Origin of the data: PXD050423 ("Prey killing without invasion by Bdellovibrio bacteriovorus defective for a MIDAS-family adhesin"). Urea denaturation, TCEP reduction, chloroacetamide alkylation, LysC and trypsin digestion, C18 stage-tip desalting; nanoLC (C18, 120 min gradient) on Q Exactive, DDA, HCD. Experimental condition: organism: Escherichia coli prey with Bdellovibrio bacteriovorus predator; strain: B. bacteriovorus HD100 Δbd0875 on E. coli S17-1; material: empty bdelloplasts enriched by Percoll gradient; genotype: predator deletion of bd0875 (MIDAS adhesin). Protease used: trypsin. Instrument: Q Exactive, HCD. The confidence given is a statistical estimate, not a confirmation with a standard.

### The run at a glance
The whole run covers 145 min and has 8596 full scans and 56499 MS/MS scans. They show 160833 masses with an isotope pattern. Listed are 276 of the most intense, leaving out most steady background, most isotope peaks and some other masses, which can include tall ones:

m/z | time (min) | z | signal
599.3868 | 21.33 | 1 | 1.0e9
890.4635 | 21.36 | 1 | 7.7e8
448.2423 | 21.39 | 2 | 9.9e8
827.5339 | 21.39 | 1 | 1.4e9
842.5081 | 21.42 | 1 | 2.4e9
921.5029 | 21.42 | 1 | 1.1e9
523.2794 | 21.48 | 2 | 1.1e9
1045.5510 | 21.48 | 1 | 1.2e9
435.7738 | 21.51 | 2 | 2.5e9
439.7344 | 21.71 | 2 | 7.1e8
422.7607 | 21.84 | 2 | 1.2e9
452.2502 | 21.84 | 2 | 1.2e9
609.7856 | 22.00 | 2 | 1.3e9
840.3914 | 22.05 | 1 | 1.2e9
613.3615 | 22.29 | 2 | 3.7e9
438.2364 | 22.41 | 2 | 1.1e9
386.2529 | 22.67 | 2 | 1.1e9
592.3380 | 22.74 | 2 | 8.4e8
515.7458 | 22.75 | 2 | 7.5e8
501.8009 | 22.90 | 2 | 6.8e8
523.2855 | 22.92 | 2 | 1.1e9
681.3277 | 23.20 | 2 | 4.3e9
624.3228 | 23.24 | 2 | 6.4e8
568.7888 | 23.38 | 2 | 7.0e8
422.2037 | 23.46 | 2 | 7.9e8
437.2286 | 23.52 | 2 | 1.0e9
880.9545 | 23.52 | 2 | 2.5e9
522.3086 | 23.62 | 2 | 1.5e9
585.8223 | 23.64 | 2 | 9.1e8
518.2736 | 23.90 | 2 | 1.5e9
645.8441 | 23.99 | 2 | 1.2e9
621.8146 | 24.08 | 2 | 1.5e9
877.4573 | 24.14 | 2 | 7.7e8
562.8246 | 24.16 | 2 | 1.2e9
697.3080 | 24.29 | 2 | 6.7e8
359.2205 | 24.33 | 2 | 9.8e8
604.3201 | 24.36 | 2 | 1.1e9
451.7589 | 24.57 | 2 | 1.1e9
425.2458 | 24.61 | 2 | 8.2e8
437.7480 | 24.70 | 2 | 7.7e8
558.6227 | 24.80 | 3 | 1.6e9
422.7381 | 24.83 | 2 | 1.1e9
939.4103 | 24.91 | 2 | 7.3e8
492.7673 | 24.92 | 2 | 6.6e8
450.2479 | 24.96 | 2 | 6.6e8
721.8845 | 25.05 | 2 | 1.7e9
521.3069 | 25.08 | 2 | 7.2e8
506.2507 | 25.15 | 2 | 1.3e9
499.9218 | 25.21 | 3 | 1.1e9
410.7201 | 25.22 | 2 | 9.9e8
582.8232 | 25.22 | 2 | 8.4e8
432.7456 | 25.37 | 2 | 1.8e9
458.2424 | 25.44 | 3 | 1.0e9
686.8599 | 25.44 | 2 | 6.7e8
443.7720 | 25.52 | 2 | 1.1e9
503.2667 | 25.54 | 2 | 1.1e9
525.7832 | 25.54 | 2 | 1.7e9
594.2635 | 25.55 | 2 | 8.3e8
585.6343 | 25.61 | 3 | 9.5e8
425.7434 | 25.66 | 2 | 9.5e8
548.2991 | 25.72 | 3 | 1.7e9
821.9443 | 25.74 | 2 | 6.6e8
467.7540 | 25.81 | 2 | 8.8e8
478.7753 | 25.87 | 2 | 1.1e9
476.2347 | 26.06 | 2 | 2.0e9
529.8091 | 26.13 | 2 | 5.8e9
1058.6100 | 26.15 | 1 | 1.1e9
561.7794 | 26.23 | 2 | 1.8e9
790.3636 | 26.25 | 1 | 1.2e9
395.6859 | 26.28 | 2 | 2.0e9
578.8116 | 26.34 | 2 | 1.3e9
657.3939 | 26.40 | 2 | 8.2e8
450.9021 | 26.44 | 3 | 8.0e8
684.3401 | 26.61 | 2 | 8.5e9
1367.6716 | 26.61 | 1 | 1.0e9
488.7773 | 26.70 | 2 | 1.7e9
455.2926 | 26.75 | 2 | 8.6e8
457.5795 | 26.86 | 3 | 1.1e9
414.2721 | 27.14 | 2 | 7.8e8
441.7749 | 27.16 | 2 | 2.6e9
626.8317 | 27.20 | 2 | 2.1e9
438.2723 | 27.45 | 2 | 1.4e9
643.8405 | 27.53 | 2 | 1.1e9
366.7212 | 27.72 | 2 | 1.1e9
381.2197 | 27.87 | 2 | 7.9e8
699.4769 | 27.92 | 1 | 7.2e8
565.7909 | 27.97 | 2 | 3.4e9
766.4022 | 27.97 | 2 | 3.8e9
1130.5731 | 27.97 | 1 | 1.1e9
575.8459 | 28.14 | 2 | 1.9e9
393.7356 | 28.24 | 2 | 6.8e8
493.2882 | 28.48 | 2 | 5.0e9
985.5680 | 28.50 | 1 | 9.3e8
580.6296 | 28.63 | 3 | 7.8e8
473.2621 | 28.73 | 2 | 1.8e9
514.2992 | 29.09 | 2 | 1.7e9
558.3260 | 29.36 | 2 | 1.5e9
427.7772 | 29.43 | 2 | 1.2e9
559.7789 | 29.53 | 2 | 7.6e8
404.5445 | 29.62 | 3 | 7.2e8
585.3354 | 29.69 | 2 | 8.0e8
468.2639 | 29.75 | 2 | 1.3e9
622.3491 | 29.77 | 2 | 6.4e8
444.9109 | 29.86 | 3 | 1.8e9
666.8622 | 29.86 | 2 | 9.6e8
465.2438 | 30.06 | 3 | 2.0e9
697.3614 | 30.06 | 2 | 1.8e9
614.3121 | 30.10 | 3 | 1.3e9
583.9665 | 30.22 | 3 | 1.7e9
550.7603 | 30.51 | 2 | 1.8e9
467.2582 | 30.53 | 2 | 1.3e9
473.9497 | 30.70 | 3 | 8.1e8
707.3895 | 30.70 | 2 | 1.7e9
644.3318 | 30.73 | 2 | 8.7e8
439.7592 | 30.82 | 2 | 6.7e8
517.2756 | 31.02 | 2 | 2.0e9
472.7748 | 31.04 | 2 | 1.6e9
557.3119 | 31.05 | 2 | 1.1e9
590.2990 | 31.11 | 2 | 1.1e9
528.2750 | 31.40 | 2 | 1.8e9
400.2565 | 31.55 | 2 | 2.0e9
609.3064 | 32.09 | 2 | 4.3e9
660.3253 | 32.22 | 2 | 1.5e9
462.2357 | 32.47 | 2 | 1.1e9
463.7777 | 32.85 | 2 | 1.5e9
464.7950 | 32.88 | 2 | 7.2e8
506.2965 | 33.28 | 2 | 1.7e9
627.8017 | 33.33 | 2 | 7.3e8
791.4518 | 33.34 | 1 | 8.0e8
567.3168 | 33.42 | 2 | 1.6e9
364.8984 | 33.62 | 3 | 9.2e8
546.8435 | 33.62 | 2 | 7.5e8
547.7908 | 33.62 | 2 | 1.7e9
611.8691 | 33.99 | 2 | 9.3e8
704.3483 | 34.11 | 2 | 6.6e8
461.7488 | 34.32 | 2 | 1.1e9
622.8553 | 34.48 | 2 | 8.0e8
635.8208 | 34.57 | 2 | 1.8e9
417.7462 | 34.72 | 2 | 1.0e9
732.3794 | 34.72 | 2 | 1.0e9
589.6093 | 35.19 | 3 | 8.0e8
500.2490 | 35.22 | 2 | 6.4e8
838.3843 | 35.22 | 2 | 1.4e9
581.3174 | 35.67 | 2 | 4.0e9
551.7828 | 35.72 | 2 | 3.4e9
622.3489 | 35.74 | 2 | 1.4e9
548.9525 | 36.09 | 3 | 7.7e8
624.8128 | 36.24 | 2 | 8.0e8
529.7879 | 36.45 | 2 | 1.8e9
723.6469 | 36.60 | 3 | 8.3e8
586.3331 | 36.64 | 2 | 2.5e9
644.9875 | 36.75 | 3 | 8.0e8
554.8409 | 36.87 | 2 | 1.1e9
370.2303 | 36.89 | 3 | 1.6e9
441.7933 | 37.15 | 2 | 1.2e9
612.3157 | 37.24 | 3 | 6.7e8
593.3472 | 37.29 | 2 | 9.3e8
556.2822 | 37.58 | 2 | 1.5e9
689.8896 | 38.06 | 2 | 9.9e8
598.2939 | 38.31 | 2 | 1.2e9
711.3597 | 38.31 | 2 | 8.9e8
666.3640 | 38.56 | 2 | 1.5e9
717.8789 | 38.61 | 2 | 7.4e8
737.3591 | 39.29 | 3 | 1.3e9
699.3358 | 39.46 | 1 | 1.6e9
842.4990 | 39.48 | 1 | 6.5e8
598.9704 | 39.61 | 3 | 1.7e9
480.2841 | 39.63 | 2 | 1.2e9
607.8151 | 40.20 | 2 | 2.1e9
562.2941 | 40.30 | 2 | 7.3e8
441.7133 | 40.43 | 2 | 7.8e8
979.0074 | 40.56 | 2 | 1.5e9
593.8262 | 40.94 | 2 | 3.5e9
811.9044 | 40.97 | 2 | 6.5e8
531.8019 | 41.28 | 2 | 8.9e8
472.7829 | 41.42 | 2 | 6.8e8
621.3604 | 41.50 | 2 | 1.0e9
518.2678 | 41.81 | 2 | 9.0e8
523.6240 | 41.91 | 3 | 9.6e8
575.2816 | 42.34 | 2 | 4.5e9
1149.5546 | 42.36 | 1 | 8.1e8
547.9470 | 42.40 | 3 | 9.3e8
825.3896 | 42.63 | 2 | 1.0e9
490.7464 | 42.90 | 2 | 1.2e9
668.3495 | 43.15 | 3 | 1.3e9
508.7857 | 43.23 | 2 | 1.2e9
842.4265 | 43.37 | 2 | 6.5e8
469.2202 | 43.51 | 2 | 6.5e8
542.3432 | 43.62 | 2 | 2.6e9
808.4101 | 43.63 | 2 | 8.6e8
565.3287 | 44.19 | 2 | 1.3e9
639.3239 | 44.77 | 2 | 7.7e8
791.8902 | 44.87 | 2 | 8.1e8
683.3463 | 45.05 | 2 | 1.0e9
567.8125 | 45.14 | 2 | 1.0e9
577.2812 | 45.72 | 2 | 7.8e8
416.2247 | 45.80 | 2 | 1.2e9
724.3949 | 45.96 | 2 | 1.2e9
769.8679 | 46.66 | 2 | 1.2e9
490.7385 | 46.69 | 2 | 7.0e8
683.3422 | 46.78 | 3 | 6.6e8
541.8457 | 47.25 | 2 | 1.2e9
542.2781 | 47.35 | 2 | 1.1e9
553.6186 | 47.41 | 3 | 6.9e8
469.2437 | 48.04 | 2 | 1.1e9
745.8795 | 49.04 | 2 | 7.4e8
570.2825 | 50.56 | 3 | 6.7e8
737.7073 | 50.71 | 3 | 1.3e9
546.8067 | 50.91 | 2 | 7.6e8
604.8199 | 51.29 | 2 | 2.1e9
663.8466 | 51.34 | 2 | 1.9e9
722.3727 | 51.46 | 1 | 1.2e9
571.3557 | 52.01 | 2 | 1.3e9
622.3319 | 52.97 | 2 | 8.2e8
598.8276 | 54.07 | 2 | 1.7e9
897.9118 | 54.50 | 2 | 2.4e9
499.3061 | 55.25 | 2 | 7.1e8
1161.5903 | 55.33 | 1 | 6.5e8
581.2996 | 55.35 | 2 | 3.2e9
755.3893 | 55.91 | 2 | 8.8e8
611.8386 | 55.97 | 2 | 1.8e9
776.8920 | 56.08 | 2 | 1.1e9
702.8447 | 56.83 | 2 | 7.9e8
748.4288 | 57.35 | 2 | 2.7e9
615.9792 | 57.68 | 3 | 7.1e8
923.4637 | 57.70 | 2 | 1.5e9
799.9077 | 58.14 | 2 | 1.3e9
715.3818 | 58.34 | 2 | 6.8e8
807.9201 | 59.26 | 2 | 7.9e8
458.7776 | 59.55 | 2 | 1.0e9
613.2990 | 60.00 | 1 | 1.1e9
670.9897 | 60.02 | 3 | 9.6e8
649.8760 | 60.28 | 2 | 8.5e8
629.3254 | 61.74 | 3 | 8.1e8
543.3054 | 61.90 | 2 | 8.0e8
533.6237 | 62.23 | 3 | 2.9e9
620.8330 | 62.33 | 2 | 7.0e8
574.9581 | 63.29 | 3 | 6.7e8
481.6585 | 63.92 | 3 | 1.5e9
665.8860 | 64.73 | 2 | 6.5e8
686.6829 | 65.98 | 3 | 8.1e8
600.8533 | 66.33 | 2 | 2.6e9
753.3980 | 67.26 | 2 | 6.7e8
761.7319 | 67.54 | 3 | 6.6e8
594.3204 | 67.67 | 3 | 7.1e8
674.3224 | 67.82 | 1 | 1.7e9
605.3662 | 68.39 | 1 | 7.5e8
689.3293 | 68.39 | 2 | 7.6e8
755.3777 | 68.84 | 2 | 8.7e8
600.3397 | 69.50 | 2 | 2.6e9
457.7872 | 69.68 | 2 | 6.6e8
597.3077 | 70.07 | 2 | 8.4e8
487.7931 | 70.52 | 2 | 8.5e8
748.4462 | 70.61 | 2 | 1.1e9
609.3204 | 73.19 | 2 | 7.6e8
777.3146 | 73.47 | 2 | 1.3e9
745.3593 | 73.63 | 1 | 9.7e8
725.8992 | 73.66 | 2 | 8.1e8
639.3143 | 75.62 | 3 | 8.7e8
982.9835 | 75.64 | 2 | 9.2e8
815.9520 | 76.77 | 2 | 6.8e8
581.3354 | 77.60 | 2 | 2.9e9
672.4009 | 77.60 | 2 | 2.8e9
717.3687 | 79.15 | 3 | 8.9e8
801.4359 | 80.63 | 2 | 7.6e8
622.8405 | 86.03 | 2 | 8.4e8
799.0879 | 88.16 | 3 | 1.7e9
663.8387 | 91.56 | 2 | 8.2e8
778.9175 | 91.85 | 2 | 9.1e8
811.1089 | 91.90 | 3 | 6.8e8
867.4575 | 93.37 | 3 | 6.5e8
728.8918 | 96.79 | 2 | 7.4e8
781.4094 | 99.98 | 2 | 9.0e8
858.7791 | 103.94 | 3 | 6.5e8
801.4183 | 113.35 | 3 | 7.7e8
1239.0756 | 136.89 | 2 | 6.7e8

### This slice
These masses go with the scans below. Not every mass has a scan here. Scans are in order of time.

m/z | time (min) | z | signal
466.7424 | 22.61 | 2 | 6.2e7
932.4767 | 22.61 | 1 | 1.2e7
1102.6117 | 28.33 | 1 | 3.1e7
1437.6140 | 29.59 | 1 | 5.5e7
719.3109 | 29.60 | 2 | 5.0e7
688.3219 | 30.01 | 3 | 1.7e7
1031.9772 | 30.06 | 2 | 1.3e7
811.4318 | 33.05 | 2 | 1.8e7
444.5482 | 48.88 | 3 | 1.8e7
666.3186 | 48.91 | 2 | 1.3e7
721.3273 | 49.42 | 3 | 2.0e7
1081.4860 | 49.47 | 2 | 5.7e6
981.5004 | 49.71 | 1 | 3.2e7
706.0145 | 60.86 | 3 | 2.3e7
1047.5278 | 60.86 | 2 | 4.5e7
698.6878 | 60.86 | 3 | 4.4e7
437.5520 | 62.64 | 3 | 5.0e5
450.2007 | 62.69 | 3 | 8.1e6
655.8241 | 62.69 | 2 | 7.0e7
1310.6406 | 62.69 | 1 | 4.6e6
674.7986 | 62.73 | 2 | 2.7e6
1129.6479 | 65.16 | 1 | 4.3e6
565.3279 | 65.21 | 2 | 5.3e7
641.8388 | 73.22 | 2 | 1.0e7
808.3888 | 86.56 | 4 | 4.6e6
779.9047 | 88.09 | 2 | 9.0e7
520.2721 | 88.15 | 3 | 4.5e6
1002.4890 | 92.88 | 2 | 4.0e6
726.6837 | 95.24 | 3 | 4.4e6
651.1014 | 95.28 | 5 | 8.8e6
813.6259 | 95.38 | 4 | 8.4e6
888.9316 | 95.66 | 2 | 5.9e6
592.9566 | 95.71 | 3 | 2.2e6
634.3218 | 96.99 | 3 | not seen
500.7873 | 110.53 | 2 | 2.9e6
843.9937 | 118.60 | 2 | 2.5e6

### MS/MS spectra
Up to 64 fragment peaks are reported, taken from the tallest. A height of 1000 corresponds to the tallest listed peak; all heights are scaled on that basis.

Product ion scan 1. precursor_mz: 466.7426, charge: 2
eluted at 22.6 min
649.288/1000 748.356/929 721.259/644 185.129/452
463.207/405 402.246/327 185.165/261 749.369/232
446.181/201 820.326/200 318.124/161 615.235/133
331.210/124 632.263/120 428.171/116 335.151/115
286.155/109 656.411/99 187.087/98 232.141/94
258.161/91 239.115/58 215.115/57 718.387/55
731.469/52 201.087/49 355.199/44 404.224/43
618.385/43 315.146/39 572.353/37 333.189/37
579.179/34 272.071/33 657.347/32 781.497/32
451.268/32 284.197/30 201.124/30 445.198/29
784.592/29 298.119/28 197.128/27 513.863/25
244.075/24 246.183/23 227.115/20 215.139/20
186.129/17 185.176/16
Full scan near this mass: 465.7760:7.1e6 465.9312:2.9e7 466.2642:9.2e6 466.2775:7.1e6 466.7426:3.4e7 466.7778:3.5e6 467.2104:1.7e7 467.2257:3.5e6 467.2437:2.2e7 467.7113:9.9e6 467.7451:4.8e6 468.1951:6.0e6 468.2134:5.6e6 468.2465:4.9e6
Peptide: AIVWQC[+57.0215]R
Confidence: 0.95
What each peak is: {"185.13": "b2", "258.16": "int VW-CO", "284.20": "b3", "286.16": "int VW", "315.15": "int WQ", "318.12": "y2-NH3", "335.15": "y2", "445.20": "y3-H2O", "446.18": "y3-NH3", "463.21": "y3", "632.26": "y4-NH3", "649.29": "y4", "748.36": "y5"}

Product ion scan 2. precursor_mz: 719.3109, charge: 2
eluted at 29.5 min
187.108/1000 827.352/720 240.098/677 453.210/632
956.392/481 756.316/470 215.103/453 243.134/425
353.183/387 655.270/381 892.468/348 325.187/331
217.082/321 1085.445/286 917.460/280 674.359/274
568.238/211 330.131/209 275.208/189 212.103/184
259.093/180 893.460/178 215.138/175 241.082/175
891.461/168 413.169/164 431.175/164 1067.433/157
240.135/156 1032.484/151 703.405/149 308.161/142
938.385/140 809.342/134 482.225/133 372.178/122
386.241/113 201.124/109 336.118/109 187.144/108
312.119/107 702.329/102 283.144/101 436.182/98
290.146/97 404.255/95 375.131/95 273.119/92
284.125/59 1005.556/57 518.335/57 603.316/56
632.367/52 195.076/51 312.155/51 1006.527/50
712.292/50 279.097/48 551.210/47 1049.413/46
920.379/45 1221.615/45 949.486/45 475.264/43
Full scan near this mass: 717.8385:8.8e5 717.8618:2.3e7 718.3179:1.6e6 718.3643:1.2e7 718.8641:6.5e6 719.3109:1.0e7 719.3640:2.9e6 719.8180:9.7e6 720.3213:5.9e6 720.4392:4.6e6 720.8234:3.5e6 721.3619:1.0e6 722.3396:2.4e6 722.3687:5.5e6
Peptide: [-17.0265]-QQIEEATSDYDR
Confidence: 0.99
What each peak is: {"212.10": "a2", "215.14": "int IE-CO", "240.10": "b2", "241.08": "int EE-H2O", "243.13": "int IE", "259.09": "int EE", "273.12": "y2-NH3", "279.10": "int DY", "290.15": "y2", "312.12": "int EEA-H2O", "325.19": "a3", "330.13": "int EEA", "353.18": "b3", "372.18": "int IEE", "431.18": "int EEAT", "436.18": "y3-NH3", "453.21": "y3", "482.23": "b4", "551.21": "y4-NH3", "568.24": "y4", "655.27": "y5", "756.32": "y6", "809.34": "y7-H2O", "827.35": "y7", "938.39": "y8-H2O", "956.39": "y8", "1067.43": "y9-H2O", "1085.45": "y9"}
Probable co-eluting peptide: DGYADGWAQAGTAR (2+), giving b3 336.12, y5 475.26, y7 674.36, y9 917.46, y10 1032.48

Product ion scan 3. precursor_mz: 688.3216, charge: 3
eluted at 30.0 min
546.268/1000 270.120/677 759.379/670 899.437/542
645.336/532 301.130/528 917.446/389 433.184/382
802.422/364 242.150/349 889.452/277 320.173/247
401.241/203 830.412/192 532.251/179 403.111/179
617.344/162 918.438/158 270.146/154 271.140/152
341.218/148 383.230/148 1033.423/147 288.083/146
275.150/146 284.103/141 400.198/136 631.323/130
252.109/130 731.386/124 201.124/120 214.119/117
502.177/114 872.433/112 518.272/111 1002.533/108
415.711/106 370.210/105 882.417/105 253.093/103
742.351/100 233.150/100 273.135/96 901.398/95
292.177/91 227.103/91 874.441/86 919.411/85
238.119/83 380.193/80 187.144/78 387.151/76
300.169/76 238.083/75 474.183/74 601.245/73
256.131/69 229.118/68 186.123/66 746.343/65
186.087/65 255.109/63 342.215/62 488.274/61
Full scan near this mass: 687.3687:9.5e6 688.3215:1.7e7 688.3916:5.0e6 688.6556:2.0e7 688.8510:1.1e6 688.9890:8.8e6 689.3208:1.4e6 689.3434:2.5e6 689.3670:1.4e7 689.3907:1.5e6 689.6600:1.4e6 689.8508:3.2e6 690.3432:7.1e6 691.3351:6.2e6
Peptide: RYPEVNASIDGDDVVYHN
Confidence: 0.99
What each peak is: {"186.09": "int NA", "186.12": "int VN-CO", "201.12": "int SI", "214.12": "int VN", "227.10": "int PE", "229.12": "int EV", "252.11": "y2-H2O", "253.09": "y2-NH3", "270.12": "y2", "273.14": "int YH-CO", "288.08": "int DGD", "292.18": "a2", "301.13": "int YH", "320.17": "b2", "380.19": "b6++", "387.15": "int GDDV", "400.20": "b3-NH3", "403.11": "int DGDD", "415.71": "b7++", "433.18": "y3", "518.27": "a4", "532.25": "y4", "546.27": "b4", "617.34": "a5", "631.32": "y5", "645.34": "b5", "731.39": "a6", "742.35": "b6-NH3", "746.34": "y6", "759.38": "b6", "802.42": "a7", "830.41": "b7", "889.45": "a8", "899.44": "b8-H2O", "917.45": "b8", "1033.42": "y9"}

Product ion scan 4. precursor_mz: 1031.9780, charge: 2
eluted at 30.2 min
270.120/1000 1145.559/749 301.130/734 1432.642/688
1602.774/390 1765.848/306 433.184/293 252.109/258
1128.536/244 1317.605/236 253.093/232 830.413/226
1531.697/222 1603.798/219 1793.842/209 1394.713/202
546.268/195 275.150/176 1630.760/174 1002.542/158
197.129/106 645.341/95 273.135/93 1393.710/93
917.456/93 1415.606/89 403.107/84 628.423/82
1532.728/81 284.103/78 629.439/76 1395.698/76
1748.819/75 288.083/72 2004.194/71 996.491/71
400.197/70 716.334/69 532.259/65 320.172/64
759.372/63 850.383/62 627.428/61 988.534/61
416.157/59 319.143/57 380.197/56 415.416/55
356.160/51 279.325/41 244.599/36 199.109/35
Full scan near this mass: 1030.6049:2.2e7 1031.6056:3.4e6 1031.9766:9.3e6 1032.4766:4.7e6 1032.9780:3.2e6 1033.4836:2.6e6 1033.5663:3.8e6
The same neutral mass as scan 3, in a different charge state and at about the same time. Recurring here: that scan's b4, b5, b6, b7, b8, y2, y3 and y4.
Peptide: RYPEVNASIDGDDVVYHN
Confidence: 0.99
What each peak is: {"252.11": "y2-H2O", "253.09": "y2-NH3", "270.12": "y2", "273.14": "int YH-CO", "288.08": "int DGD", "301.13": "int YH", "320.17": "b2", "400.20": "b3-NH3", "403.11": "int DGDD", "416.16": "y3-NH3", "433.18": "y3", "532.26": "y4", "546.27": "b4", "645.34": "b5", "759.37": "b6", "830.41": "b7", "917.46": "b8", "1128.54": "b10-NH3", "1145.56": "b10", "1317.61": "b12", "1415.61": "b13-NH3", "1432.64": "b13", "1531.70": "b14", "1602.77": "a15", "1630.76": "b15", "1765.85": "a16", "1793.84": "b16"}

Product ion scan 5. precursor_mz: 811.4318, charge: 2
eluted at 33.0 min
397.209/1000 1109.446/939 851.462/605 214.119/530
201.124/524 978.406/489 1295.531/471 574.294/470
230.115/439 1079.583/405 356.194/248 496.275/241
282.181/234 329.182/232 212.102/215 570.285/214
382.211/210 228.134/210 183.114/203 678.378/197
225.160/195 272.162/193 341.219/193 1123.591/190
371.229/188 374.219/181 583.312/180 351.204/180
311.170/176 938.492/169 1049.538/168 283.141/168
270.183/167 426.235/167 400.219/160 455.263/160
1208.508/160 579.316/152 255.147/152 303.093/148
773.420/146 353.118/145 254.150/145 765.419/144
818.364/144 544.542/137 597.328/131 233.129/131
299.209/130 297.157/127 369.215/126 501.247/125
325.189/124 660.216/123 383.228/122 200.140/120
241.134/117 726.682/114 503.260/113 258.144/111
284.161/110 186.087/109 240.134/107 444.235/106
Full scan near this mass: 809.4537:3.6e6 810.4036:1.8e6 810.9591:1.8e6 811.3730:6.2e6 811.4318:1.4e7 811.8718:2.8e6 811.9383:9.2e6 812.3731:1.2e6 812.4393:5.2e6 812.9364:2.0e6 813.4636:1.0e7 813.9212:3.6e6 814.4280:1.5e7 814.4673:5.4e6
Peptide: VAVTGAGQSPALDVTVH
Confidence: 0.99
What each peak is: {"255.15": "y2", "270.18": "b3", "356.19": "y3", "371.23": "b4", "426.24": "y8++", "455.26": "y4", "570.29": "y5", "851.46": "y8", "938.49": "y9", "1049.54": "y10-NH3", "1123.59": "y11"}

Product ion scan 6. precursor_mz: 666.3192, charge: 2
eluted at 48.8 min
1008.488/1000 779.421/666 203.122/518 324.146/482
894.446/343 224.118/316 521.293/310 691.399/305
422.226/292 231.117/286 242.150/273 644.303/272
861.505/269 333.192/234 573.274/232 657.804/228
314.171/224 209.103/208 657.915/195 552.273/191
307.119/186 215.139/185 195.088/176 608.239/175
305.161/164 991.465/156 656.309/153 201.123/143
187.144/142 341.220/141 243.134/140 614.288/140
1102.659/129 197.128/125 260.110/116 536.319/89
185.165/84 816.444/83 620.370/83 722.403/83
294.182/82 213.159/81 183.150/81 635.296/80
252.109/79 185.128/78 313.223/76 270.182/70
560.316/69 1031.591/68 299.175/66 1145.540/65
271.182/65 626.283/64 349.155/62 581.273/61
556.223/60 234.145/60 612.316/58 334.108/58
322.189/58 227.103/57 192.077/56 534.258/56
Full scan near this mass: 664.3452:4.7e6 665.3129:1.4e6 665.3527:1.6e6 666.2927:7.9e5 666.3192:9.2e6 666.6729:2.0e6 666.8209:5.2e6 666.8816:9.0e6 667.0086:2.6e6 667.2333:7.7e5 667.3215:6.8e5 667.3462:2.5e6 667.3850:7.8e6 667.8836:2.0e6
Peptide: WHNDGWTIFR
Confidence: 0.99
What each peak is: {"305.16": "y2-NH3", "322.19": "y2", "324.15": "b2", "536.32": "y4", "573.27": "y9++", "657.80": "prec-NH3++", "722.40": "y5", "779.42": "y6", "894.45": "y7", "991.47": "y8-NH3", "1008.49": "y8", "1145.54": "y9"}

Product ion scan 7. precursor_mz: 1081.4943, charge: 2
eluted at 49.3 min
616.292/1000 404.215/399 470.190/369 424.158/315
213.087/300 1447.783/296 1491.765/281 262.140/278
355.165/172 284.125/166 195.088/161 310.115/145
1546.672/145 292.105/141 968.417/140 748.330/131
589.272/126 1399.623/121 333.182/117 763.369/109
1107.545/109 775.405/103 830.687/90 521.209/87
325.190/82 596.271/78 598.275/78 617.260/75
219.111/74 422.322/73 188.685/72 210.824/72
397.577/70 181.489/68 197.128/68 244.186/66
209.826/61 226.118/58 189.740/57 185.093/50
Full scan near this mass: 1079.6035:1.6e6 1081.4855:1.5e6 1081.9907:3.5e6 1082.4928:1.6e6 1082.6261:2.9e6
Peptide: HGDNPLNGYSIC[+57.0215]AFPDAADK
Confidence: 0.90
What each peak is: {"185.09": "int PD-CO", "195.09": "b2", "213.09": "int PD", "219.11": "int AF", "262.14": "y2", "284.13": "int PDA", "292.11": "b3-H2O", "310.12": "b3", "325.19": "int NPL", "333.18": "y3", "355.17": "int PDAA", "404.22": "y4", "424.16": "b4", "470.19": "int PDAAD", "521.21": "b5", "589.27": "y11-NH3++", "598.28": "y6-H2O", "616.29": "y6", "617.26": "b6-NH3", "748.33": "b7", "763.37": "y7", "968.42": "b9", "1399.62": "b13", "1546.67": "b14"}

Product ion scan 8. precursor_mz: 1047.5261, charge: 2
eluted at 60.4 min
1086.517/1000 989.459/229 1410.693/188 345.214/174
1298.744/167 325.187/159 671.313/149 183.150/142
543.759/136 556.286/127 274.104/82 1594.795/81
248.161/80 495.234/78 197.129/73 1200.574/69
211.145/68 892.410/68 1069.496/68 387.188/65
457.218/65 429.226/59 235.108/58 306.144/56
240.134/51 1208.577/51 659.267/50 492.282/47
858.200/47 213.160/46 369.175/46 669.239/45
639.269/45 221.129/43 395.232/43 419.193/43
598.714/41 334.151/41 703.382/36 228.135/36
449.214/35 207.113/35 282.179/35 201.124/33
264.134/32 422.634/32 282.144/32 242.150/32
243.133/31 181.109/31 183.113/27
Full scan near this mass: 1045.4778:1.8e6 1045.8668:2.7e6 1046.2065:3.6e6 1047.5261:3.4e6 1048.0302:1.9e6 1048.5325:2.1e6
Peptide: LSGELPSPLNPPPGC[+57.0215]AFNAR
Confidence: 0.90
What each peak is: {"183.11": "b2-H2O", "183.15": "int LP-CO", "201.12": "b2", "211.15": "int LP", "228.14": "int LN", "240.13": "b3-H2O", "243.13": "int EL", "264.13": "int PSP-H2O", "274.10": "int SGE", "282.14": "int PSP", "325.19": "int PLN", "369.18": "b4-H2O", "387.19": "b4", "395.23": "int LPSP", "543.76": "y10++", "892.41": "y8", "989.46": "y9", "1069.50": "y10-NH3", "1086.52": "y10", "1410.69": "y13", "1594.80": "y15"}

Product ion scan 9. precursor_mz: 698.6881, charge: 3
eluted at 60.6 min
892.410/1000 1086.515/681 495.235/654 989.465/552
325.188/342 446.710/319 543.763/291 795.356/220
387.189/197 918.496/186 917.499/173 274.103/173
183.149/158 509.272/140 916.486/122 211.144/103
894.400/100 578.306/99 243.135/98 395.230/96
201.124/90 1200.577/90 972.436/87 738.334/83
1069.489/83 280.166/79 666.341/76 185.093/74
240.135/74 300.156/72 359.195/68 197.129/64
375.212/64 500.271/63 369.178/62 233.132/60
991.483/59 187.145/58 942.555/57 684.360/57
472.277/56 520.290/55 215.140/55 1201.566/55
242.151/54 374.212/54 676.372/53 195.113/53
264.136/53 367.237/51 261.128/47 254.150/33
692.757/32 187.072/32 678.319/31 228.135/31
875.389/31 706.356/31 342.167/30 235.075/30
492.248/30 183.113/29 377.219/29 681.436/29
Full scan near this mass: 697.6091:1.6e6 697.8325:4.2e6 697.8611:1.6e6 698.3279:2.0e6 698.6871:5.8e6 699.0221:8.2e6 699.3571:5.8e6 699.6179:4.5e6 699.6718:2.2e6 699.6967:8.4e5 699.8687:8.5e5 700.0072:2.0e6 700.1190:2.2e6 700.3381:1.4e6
The same neutral mass as scan 8, at another charge and at about the same time. Shared peaks include that scan's b2, b4, y8, y9, y10 and y10++.
Peptide: LSGELPSPLNPPPGC[+57.0215]AFNAR
Confidence: 0.99
What each peak is: {"183.11": "b2-H2O", "183.15": "int LP-CO", "185.09": "int PS", "187.07": "int GE", "195.11": "int PP", "201.12": "b2", "211.14": "int LP", "215.14": "int EL-CO", "228.14": "int LN", "240.14": "b3-H2O", "243.14": "int EL", "274.10": "int SGE", "300.16": "int GEL", "325.19": "int PLN", "359.20": "a4", "369.18": "b4-H2O", "387.19": "b4", "395.23": "int LPSP", "446.71": "y8++", "472.28": "a5", "495.24": "y9++", "500.27": "b5", "509.27": "int PSPLN", "543.76": "y10++", "578.31": "y5", "666.34": "b7-H2O", "684.36": "b7", "738.33": "y6", "795.36": "y7", "875.39": "y8-NH3", "892.41": "y8", "972.44": "y9-NH3", "989.47": "y9", "1069.49": "y10-NH3", "1086.52": "y10"}

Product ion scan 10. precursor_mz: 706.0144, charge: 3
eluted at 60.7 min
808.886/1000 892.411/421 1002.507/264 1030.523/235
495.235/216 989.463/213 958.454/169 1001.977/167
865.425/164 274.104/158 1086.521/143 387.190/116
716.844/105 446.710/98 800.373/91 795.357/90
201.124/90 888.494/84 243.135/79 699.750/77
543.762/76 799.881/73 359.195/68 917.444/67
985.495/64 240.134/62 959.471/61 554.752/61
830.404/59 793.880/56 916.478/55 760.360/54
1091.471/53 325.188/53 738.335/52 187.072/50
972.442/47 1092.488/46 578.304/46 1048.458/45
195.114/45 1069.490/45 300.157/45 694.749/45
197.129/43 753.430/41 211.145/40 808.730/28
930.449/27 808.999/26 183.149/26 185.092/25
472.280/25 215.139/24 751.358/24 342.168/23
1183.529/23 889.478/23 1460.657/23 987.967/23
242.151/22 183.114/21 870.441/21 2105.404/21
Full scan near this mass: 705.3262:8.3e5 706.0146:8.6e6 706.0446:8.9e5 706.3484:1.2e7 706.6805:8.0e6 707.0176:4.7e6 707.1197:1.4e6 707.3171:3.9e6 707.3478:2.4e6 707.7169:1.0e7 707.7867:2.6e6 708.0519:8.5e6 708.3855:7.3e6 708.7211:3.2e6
Peptide: not identified

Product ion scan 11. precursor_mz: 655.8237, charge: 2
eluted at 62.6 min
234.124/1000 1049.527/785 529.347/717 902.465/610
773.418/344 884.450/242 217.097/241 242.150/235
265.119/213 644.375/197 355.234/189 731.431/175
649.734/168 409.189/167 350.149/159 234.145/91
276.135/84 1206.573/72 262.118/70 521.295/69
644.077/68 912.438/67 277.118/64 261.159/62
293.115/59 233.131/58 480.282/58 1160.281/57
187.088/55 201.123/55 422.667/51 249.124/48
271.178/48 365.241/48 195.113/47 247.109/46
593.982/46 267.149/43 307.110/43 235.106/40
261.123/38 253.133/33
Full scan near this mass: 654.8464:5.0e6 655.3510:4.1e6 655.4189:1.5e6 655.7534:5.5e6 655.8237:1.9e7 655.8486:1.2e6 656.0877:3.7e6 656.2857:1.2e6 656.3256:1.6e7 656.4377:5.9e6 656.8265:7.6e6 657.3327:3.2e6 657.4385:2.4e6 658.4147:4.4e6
Peptide: NFFEEDLQIR
Confidence: 0.99
What each peak is: {"234.12": "a2", "242.15": "int LQ", "249.12": "int FE-CO", "262.12": "b2", "271.18": "y2-NH3", "277.12": "int FE", "355.23": "int LQI", "409.19": "b3", "529.35": "y4", "644.38": "y5", "773.42": "y6", "884.45": "y7-H2O", "902.47": "y7", "1049.53": "y8"}

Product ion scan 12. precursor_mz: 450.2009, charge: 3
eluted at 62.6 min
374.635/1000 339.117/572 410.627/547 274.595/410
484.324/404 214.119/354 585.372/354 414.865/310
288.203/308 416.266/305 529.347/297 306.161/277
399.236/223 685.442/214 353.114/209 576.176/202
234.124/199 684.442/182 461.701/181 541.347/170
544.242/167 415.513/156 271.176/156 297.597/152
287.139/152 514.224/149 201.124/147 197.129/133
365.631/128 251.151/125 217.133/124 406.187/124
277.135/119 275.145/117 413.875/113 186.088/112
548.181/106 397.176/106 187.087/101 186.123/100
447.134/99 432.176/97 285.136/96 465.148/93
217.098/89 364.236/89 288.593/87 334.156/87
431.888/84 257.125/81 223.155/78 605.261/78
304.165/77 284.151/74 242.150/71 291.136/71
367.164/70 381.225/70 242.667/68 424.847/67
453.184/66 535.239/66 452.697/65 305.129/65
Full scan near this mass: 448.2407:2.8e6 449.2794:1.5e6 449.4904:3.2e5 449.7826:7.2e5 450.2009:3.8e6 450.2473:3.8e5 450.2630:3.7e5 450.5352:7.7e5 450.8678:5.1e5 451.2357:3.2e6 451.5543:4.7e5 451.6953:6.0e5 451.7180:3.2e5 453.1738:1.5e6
Peptide: NFFEEDLQIR + a calcium ion in place of two protons (+37.947 Da) (site open)
Confidence: 0.90
What each peak is: {"234.12": "a2", "271.18": "y2-NH3", "288.20": "y2", "399.24": "y3-NH3", "416.27": "y3", "461.70": "y7-H2O++", "529.35": "y4", "535.24": "y8-H2O++", "544.24": "y8++", "548.18": "a4", "576.18": "b4"}

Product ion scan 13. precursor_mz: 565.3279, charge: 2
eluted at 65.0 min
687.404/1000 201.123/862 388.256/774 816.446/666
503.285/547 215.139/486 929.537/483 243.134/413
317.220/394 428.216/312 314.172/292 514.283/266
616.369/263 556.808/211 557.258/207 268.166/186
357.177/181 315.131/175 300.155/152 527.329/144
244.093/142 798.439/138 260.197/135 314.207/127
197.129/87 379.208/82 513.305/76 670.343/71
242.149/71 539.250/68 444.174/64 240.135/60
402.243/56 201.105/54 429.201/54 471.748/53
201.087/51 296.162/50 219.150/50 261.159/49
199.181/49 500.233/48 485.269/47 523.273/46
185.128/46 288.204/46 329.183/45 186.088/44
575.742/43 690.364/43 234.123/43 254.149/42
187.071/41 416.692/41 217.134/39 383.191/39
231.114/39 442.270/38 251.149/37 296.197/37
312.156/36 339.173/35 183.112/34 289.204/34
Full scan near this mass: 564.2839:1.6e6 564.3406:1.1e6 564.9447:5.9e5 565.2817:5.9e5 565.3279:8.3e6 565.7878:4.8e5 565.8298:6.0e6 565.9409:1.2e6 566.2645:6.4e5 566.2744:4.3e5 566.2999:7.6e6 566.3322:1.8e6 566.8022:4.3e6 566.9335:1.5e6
Peptide: SILEAIDAGIK
Confidence: 0.99
What each peak is: {"183.11": "b2-H2O", "185.13": "int AI", "187.07": "int DA", "201.09": "int EA", "201.12": "b2", "215.14": "int LE-CO", "242.15": "int AGI", "243.13": "int LE", "244.09": "int DAG", "260.20": "y2", "296.16": "int LEA-H2O", "296.20": "b3-H2O", "300.16": "int AID", "314.17": "int LEA", "314.21": "b3", "317.22": "y3", "357.18": "int IDAG", "388.26": "y4", "429.20": "int EAID", "485.27": "y5-H2O", "503.29": "y5", "513.31": "y10-NH3++", "514.28": "b5", "556.81": "prec-NH3++", "616.37": "y6", "687.40": "y7", "798.44": "y8-H2O", "816.45": "y8", "929.54": "y9"}

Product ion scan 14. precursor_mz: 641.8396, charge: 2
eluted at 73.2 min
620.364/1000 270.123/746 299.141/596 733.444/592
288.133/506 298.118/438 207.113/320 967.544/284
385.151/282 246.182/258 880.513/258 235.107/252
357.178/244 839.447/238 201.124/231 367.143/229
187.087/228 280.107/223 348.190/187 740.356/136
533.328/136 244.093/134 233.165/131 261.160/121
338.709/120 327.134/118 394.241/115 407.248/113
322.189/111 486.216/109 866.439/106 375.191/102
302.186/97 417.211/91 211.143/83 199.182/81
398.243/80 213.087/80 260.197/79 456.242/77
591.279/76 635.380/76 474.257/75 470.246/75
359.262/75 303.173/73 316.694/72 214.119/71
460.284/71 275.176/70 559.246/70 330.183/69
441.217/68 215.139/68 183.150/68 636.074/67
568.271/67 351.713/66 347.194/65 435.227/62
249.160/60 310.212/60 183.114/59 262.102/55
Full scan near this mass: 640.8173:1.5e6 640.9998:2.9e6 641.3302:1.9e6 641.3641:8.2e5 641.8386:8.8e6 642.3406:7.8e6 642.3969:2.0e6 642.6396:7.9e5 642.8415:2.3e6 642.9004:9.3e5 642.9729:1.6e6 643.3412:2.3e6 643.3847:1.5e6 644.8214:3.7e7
Peptide: EWSFISSSLVK
Confidence: 0.99
What each peak is: {"244.09": "int SSS-H2O", "246.18": "y2", "262.10": "int SSS", "288.13": "a2", "298.12": "b2-H2O", "330.18": "int SFI-H2O", "348.19": "int SFI", "359.26": "y3", "385.15": "b3-H2O", "435.23": "int SFIS", "533.33": "y5", "620.36": "y6", "733.44": "y7", "880.51": "y8", "967.54": "y9"}

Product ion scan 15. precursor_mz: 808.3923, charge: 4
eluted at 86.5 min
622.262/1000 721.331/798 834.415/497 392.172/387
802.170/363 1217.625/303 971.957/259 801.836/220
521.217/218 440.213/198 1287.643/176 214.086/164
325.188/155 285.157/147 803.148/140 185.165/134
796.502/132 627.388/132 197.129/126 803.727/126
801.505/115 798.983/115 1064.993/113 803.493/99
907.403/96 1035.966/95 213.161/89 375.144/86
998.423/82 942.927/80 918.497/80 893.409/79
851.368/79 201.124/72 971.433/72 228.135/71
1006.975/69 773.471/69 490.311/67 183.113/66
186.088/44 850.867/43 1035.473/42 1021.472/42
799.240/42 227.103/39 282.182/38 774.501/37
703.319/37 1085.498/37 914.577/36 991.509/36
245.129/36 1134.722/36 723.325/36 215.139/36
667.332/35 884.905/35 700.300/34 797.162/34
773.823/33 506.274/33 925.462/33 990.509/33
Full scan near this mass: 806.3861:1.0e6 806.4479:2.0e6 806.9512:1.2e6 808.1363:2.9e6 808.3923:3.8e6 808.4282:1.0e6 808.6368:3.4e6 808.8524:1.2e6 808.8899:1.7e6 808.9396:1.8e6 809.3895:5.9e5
Peptide: AGVPVQDMEM[+15.9949]WQFHPTGIAGAGVLVTEGC[+57.0215]R isolated at M+1
Confidence: 0.45
Alternatives: AGVPVQDM[+15.9949]EMWQFHPTGIAGAGVLVTEGC[+57.0215]R isolated at M+1 - 0.40
What each peak is under the best match: {"183.11": "int VT-H2O", "185.17": "int VL-CO", "186.09": "int GAG", "197.13": "int VP", "201.12": "int VT", "213.16": "int VL", "228.14": "b3", "285.16": "int GAGV", "325.19": "b4", "375.14": "y3-NH3", "392.17": "y3", "440.21": "int PVQD", "521.22": "y4", "622.26": "y5", "700.30": "int PVQDME", "703.32": "y6-H2O", "721.33": "y6", "834.42": "y7", "893.41": "y24+++", "990.51": "y9", "991.51": "y9 isotope"}

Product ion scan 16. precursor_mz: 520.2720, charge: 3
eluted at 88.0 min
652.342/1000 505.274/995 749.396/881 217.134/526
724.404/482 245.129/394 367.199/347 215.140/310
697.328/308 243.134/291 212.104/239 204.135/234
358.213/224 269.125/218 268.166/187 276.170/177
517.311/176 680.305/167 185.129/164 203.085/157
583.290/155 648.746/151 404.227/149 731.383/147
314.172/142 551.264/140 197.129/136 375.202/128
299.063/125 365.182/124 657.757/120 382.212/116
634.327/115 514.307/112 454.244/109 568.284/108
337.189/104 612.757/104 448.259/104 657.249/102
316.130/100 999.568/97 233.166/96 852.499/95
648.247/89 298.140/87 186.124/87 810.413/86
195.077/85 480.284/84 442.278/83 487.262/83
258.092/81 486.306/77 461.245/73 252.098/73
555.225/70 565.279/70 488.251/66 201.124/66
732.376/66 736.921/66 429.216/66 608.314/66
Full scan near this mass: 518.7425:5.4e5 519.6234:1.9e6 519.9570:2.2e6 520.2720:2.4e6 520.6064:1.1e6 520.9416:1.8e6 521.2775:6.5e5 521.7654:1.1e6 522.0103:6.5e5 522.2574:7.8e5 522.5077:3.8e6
Peptide: NPGLWELPFGTTAR
Confidence: 0.99
What each peak is: {"195.08": "b2-NH3", "212.10": "b2", "215.14": "int EL-CO", "217.13": "int PF-CO", "243.13": "int EL", "245.13": "int PF", "252.10": "b3-NH3", "268.17": "int PGL", "269.13": "b3", "316.13": "int WE", "358.21": "int LPF", "365.18": "b4-NH3", "375.20": "y7++", "382.21": "b4", "429.22": "int LWE", "448.26": "y4", "454.24": "int PGLW", "487.26": "y5-H2O", "488.25": "y5-NH3", "505.27": "y5", "551.26": "b5-NH3", "568.28": "b5", "583.29": "int PGLWE", "634.33": "y6-H2O", "652.34": "y6", "680.31": "b6-NH3", "697.33": "b6", "731.38": "y7-H2O", "732.38": "y7-NH3", "749.40": "y7", "810.41": "b7"}
Probable co-eluting peptide: MALELFKPFIYGK (3+), giving b2 203.09, y2 204.14, y3 367.20, y4 480.28, y6 724.40, y7 852.50, y8 999.57

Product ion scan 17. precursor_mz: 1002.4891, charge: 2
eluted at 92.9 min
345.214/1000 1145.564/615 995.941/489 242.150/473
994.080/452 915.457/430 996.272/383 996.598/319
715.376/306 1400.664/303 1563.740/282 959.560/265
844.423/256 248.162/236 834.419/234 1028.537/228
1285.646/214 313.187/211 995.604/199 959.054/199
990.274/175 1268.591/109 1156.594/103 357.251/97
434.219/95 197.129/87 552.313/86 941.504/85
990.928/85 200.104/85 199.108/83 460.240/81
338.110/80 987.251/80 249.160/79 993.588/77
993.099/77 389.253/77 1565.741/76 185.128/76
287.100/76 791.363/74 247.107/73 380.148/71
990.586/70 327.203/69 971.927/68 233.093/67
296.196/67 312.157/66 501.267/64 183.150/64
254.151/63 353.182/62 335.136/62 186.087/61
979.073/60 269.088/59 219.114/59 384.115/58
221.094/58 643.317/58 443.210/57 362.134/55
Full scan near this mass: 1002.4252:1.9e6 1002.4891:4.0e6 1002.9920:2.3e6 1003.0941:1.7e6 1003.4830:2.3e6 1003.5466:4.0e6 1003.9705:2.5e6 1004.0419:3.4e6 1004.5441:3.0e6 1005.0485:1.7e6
Peptide: GALAQYDEQLAEYYLTR
Confidence: 0.99
What each peak is: {"242.15": "b3", "313.19": "b4", "389.25": "y3", "552.31": "y4", "643.32": "y10++", "715.38": "y5", "844.42": "y6", "915.46": "y7", "1028.54": "y8", "1156.59": "y9", "1268.59": "y10-NH3", "1285.65": "y10", "1400.66": "y11", "1563.74": "y12"}

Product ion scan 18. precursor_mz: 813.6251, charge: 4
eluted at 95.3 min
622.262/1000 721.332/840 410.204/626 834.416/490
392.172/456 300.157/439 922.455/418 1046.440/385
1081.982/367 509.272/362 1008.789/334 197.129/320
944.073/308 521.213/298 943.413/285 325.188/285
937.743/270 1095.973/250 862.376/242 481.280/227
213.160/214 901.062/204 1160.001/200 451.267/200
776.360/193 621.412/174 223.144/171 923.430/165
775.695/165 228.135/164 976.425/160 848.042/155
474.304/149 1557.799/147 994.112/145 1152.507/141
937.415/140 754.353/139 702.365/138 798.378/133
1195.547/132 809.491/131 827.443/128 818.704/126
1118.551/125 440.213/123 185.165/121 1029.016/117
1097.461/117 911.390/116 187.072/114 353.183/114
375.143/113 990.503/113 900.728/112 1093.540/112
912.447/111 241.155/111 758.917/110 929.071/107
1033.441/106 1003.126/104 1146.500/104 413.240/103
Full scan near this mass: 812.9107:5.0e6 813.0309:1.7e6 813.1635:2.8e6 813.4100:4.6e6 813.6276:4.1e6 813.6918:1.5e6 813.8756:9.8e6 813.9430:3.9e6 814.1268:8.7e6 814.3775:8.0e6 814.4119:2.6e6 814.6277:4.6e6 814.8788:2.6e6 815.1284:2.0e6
Peptide: AGVPVQDMEMWQFHPTGIAGAGVLVTEGC[+57.0215]R + a calcium ion in place of two protons (+37.947 Da) (site open)
Confidence: 0.90
What each peak is: {"185.17": "int VL-CO", "187.07": "int EG", "197.13": "int VP", "213.16": "int VL", "228.14": "b3", "325.19": "b4", "375.14": "y3-NH3", "392.17": "y3", "440.21": "int PVQD", "521.21": "y4", "622.26": "y5", "721.33": "y6", "798.38": "b8", "818.70": "y22+++", "834.42": "y7", "862.38": "y23+++", "900.73": "y24+++", "901.06": "y24+++ isotope", "943.41": "y25+++", "976.43": "y26+++", "990.50": "y9", "1008.79": "y27+++", "1095.97": "b20++", "1118.55": "y11", "1160.00": "b22++", "1557.80": "y16"}

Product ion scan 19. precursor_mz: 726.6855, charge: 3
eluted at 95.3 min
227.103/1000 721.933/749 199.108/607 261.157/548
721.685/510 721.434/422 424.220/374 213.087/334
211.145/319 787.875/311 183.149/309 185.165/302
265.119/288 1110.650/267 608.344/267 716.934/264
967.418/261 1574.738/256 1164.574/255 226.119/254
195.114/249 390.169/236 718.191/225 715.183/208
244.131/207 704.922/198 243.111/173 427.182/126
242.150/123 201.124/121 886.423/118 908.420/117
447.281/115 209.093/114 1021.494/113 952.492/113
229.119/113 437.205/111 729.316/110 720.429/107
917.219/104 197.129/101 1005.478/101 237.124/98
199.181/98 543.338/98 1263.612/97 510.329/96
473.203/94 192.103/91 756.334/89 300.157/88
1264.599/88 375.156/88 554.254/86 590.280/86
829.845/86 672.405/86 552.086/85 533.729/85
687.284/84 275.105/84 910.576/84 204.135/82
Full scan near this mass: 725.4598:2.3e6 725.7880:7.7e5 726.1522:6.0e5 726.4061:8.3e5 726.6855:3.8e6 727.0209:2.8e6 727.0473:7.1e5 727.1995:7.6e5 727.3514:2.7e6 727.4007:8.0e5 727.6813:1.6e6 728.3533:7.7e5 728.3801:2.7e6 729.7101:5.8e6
Peptide: LPEYTPDVNQLYDALYNK and a sodium ion in place of a proton (+21.982 Da), position not fixed by the fragments
Confidence: 0.40
What each peak is: {"183.15": "a2", "211.15": "b2", "244.13": "y2-NH3", "261.16": "y2", "390.17": "int PEY", "424.22": "y3", "608.34": "y5", "787.88": "y13++", "908.42": "y7", "1021.49": "y8", "1263.61": "y10", "1574.74": "y13"}

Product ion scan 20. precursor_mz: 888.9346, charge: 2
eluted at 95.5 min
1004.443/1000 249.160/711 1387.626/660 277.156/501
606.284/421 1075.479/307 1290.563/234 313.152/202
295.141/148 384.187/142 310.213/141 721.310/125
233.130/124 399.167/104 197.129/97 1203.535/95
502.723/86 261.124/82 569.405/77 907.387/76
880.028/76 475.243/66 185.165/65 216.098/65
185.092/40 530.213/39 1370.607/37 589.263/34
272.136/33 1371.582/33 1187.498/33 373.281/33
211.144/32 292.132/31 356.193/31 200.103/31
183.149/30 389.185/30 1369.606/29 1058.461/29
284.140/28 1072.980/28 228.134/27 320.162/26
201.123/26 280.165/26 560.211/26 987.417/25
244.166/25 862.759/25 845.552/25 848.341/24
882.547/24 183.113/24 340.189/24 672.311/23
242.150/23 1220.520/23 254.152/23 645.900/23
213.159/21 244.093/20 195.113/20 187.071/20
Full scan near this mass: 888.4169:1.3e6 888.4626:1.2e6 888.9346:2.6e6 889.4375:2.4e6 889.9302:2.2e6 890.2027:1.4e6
Peptide: LYIPSQAPWDMWNR
Confidence: 0.99
What each peak is: {"183.15": "int IP-CO", "185.09": "int PS", "200.10": "int QA", "211.14": "int IP", "216.10": "int SQ", "249.16": "a2", "272.14": "y2-NH3", "277.16": "b2", "284.14": "int PW", "295.14": "int PSQ-H2O", "313.15": "int PSQ", "384.19": "int PSQA", "399.17": "int PWD", "475.24": "y3", "502.72": "y7++", "606.28": "y4", "721.31": "y5", "907.39": "y6", "987.42": "y7-NH3", "1004.44": "y7", "1058.46": "y8-NH3", "1075.48": "y8", "1203.54": "y9", "1290.56": "y10", "1369.61": "y11-H2O", "1370.61": "y11-NH3", "1387.63": "y11"}

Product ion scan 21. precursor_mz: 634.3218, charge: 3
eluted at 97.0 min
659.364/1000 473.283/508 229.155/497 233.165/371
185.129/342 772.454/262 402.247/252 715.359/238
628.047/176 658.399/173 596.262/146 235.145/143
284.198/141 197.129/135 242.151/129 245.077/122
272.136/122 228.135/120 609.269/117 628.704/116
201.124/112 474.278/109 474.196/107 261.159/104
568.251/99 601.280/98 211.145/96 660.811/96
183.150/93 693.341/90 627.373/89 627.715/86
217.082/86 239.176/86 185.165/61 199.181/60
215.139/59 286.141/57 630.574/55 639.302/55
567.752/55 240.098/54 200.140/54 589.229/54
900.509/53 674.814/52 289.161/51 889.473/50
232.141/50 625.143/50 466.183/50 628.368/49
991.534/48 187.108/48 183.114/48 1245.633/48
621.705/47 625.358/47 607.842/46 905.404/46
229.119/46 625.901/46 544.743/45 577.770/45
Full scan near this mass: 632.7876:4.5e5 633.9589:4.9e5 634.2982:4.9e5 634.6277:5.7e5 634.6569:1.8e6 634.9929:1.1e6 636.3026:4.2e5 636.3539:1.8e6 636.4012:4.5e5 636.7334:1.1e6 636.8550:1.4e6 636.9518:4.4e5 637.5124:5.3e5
Peptide: ALVADWTDEQIWALNR
Confidence: 0.99
What each peak is: {"185.13": "b2", "272.14": "y2-NH3", "284.20": "b3", "286.14": "int VAD", "289.16": "y2", "402.25": "y3", "473.28": "y4", "474.20": "int ADWT", "659.36": "y5", "772.45": "y6", "900.51": "y7", "1245.63": "y10"}

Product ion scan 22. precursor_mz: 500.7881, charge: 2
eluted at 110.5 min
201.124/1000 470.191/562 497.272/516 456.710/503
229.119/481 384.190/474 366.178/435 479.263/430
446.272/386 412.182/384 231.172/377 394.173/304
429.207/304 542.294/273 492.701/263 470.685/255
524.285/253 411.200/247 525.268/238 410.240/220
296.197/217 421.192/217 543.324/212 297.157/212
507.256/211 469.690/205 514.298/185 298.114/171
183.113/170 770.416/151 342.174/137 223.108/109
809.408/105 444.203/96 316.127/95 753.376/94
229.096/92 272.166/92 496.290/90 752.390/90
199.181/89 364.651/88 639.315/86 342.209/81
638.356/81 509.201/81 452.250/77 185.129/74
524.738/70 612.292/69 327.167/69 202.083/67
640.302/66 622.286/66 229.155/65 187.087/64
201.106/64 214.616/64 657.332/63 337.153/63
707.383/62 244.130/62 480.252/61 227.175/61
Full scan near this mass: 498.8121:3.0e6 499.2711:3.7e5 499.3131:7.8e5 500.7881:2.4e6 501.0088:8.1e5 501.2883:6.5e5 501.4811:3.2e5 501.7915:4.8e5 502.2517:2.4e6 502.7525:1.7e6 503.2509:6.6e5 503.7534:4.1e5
Peptide: LGGNSLLDLV
Confidence: 0.70
What each peak is: {"231.17": "y2", "316.13": "int GGNS", "342.17": "b4", "411.20": "b5-H2O", "412.18": "b5-NH3", "429.21": "b5", "514.30": "a6", "524.29": "b6-H2O", "525.27": "b6-NH3", "542.29": "b6", "638.36": "b7-NH3", "752.39": "b8-H2O", "753.38": "b8-NH3", "770.42": "b8"}

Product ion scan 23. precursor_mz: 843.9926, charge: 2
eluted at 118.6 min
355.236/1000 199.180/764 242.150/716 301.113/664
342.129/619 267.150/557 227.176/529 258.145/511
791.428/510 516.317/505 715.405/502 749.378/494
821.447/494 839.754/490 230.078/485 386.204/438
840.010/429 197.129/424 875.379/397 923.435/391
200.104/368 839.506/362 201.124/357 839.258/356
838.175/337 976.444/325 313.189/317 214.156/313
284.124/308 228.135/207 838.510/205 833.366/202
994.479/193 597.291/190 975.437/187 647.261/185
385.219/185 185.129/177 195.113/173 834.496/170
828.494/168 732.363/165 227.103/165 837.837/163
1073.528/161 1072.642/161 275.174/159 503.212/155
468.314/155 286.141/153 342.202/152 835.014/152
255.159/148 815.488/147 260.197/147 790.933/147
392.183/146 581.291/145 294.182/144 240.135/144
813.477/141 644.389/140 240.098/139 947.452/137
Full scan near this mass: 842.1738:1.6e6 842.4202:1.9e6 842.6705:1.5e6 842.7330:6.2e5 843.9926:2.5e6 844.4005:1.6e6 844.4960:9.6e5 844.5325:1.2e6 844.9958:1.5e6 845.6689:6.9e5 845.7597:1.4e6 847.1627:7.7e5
Peptide: LIQLYDLLAQIQQK
Confidence: 0.99
What each peak is: {"199.18": "a2", "227.18": "b2", "258.15": "y2-NH3", "275.17": "y2", "313.19": "int LAQ", "342.20": "int DLL", "355.24": "b3", "385.22": "y3-H2O", "386.20": "y3-NH3", "392.18": "int LYD", "468.31": "b4", "516.32": "y4", "715.41": "y6", "828.49": "y7"}

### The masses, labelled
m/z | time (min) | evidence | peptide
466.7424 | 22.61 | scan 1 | AIVWQC[+57.0215]R
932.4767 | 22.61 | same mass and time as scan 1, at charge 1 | AIVWQC[+57.0215]R
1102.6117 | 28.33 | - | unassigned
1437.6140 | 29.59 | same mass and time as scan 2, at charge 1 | [-17.0265]-QQIEEATSDYDR
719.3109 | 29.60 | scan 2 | [-17.0265]-QQIEEATSDYDR
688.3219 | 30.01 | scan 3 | RYPEVNASIDGDDVVYHN
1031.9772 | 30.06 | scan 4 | RYPEVNASIDGDDVVYHN
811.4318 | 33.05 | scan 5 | VAVTGAGQSPALDVTVH
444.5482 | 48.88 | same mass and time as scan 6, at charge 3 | WHNDGWTIFR
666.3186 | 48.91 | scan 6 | WHNDGWTIFR
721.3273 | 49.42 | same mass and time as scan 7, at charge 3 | HGDNPLNGYSIC[+57.0215]AFPDAADK
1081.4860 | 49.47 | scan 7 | HGDNPLNGYSIC[+57.0215]AFPDAADK
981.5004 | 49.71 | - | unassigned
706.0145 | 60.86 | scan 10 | unassigned
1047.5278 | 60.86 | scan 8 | LSGELPSPLNPPPGC[+57.0215]AFNAR
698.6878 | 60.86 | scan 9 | LSGELPSPLNPPPGC[+57.0215]AFNAR
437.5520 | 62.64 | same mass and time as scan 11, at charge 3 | NFFEEDLQIR
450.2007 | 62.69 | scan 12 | NFFEEDLQIR with a calcium ion in place of two protons (+37.947 Da); the site is not settled
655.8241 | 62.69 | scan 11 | NFFEEDLQIR
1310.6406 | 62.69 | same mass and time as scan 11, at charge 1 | NFFEEDLQIR
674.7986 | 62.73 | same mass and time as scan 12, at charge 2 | NFFEEDLQIR plus a calcium ion in place of two protons (+37.947 Da), site not determined
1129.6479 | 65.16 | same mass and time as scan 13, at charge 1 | SILEAIDAGIK
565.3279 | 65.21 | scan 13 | SILEAIDAGIK
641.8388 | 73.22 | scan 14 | EWSFISSSLVK
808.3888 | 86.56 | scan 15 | AGVPVQDMEM[+15.9949]WQFHPTGIAGAGVLVTEGC[+57.0215]R isolated at M+1 (site uncertain)
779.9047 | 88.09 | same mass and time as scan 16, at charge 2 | NPGLWELPFGTTAR
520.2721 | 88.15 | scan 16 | NPGLWELPFGTTAR
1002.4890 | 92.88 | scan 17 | GALAQYDEQLAEYYLTR
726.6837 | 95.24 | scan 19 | LPEYTPDVNQLYDALYNK + a sodium ion in place of a proton (+21.982 Da) (site open) (only a guess)
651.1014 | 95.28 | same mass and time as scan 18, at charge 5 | AGVPVQDMEMWQFHPTGIAGAGVLVTEGC[+57.0215]R with a calcium ion in place of two protons (+37.947 Da); the site is not settled
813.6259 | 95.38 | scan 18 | AGVPVQDMEMWQFHPTGIAGAGVLVTEGC[+57.0215]R, carrying a calcium ion in place of two protons (+37.947 Da) at an undetermined site
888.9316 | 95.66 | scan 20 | LYIPSQAPWDMWNR
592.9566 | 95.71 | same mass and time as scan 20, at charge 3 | LYIPSQAPWDMWNR
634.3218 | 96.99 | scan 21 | ALVADWTDEQIWALNR
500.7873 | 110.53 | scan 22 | LGGNSLLDLV (uncertain)
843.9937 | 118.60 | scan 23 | LIQLYDLLAQIQQK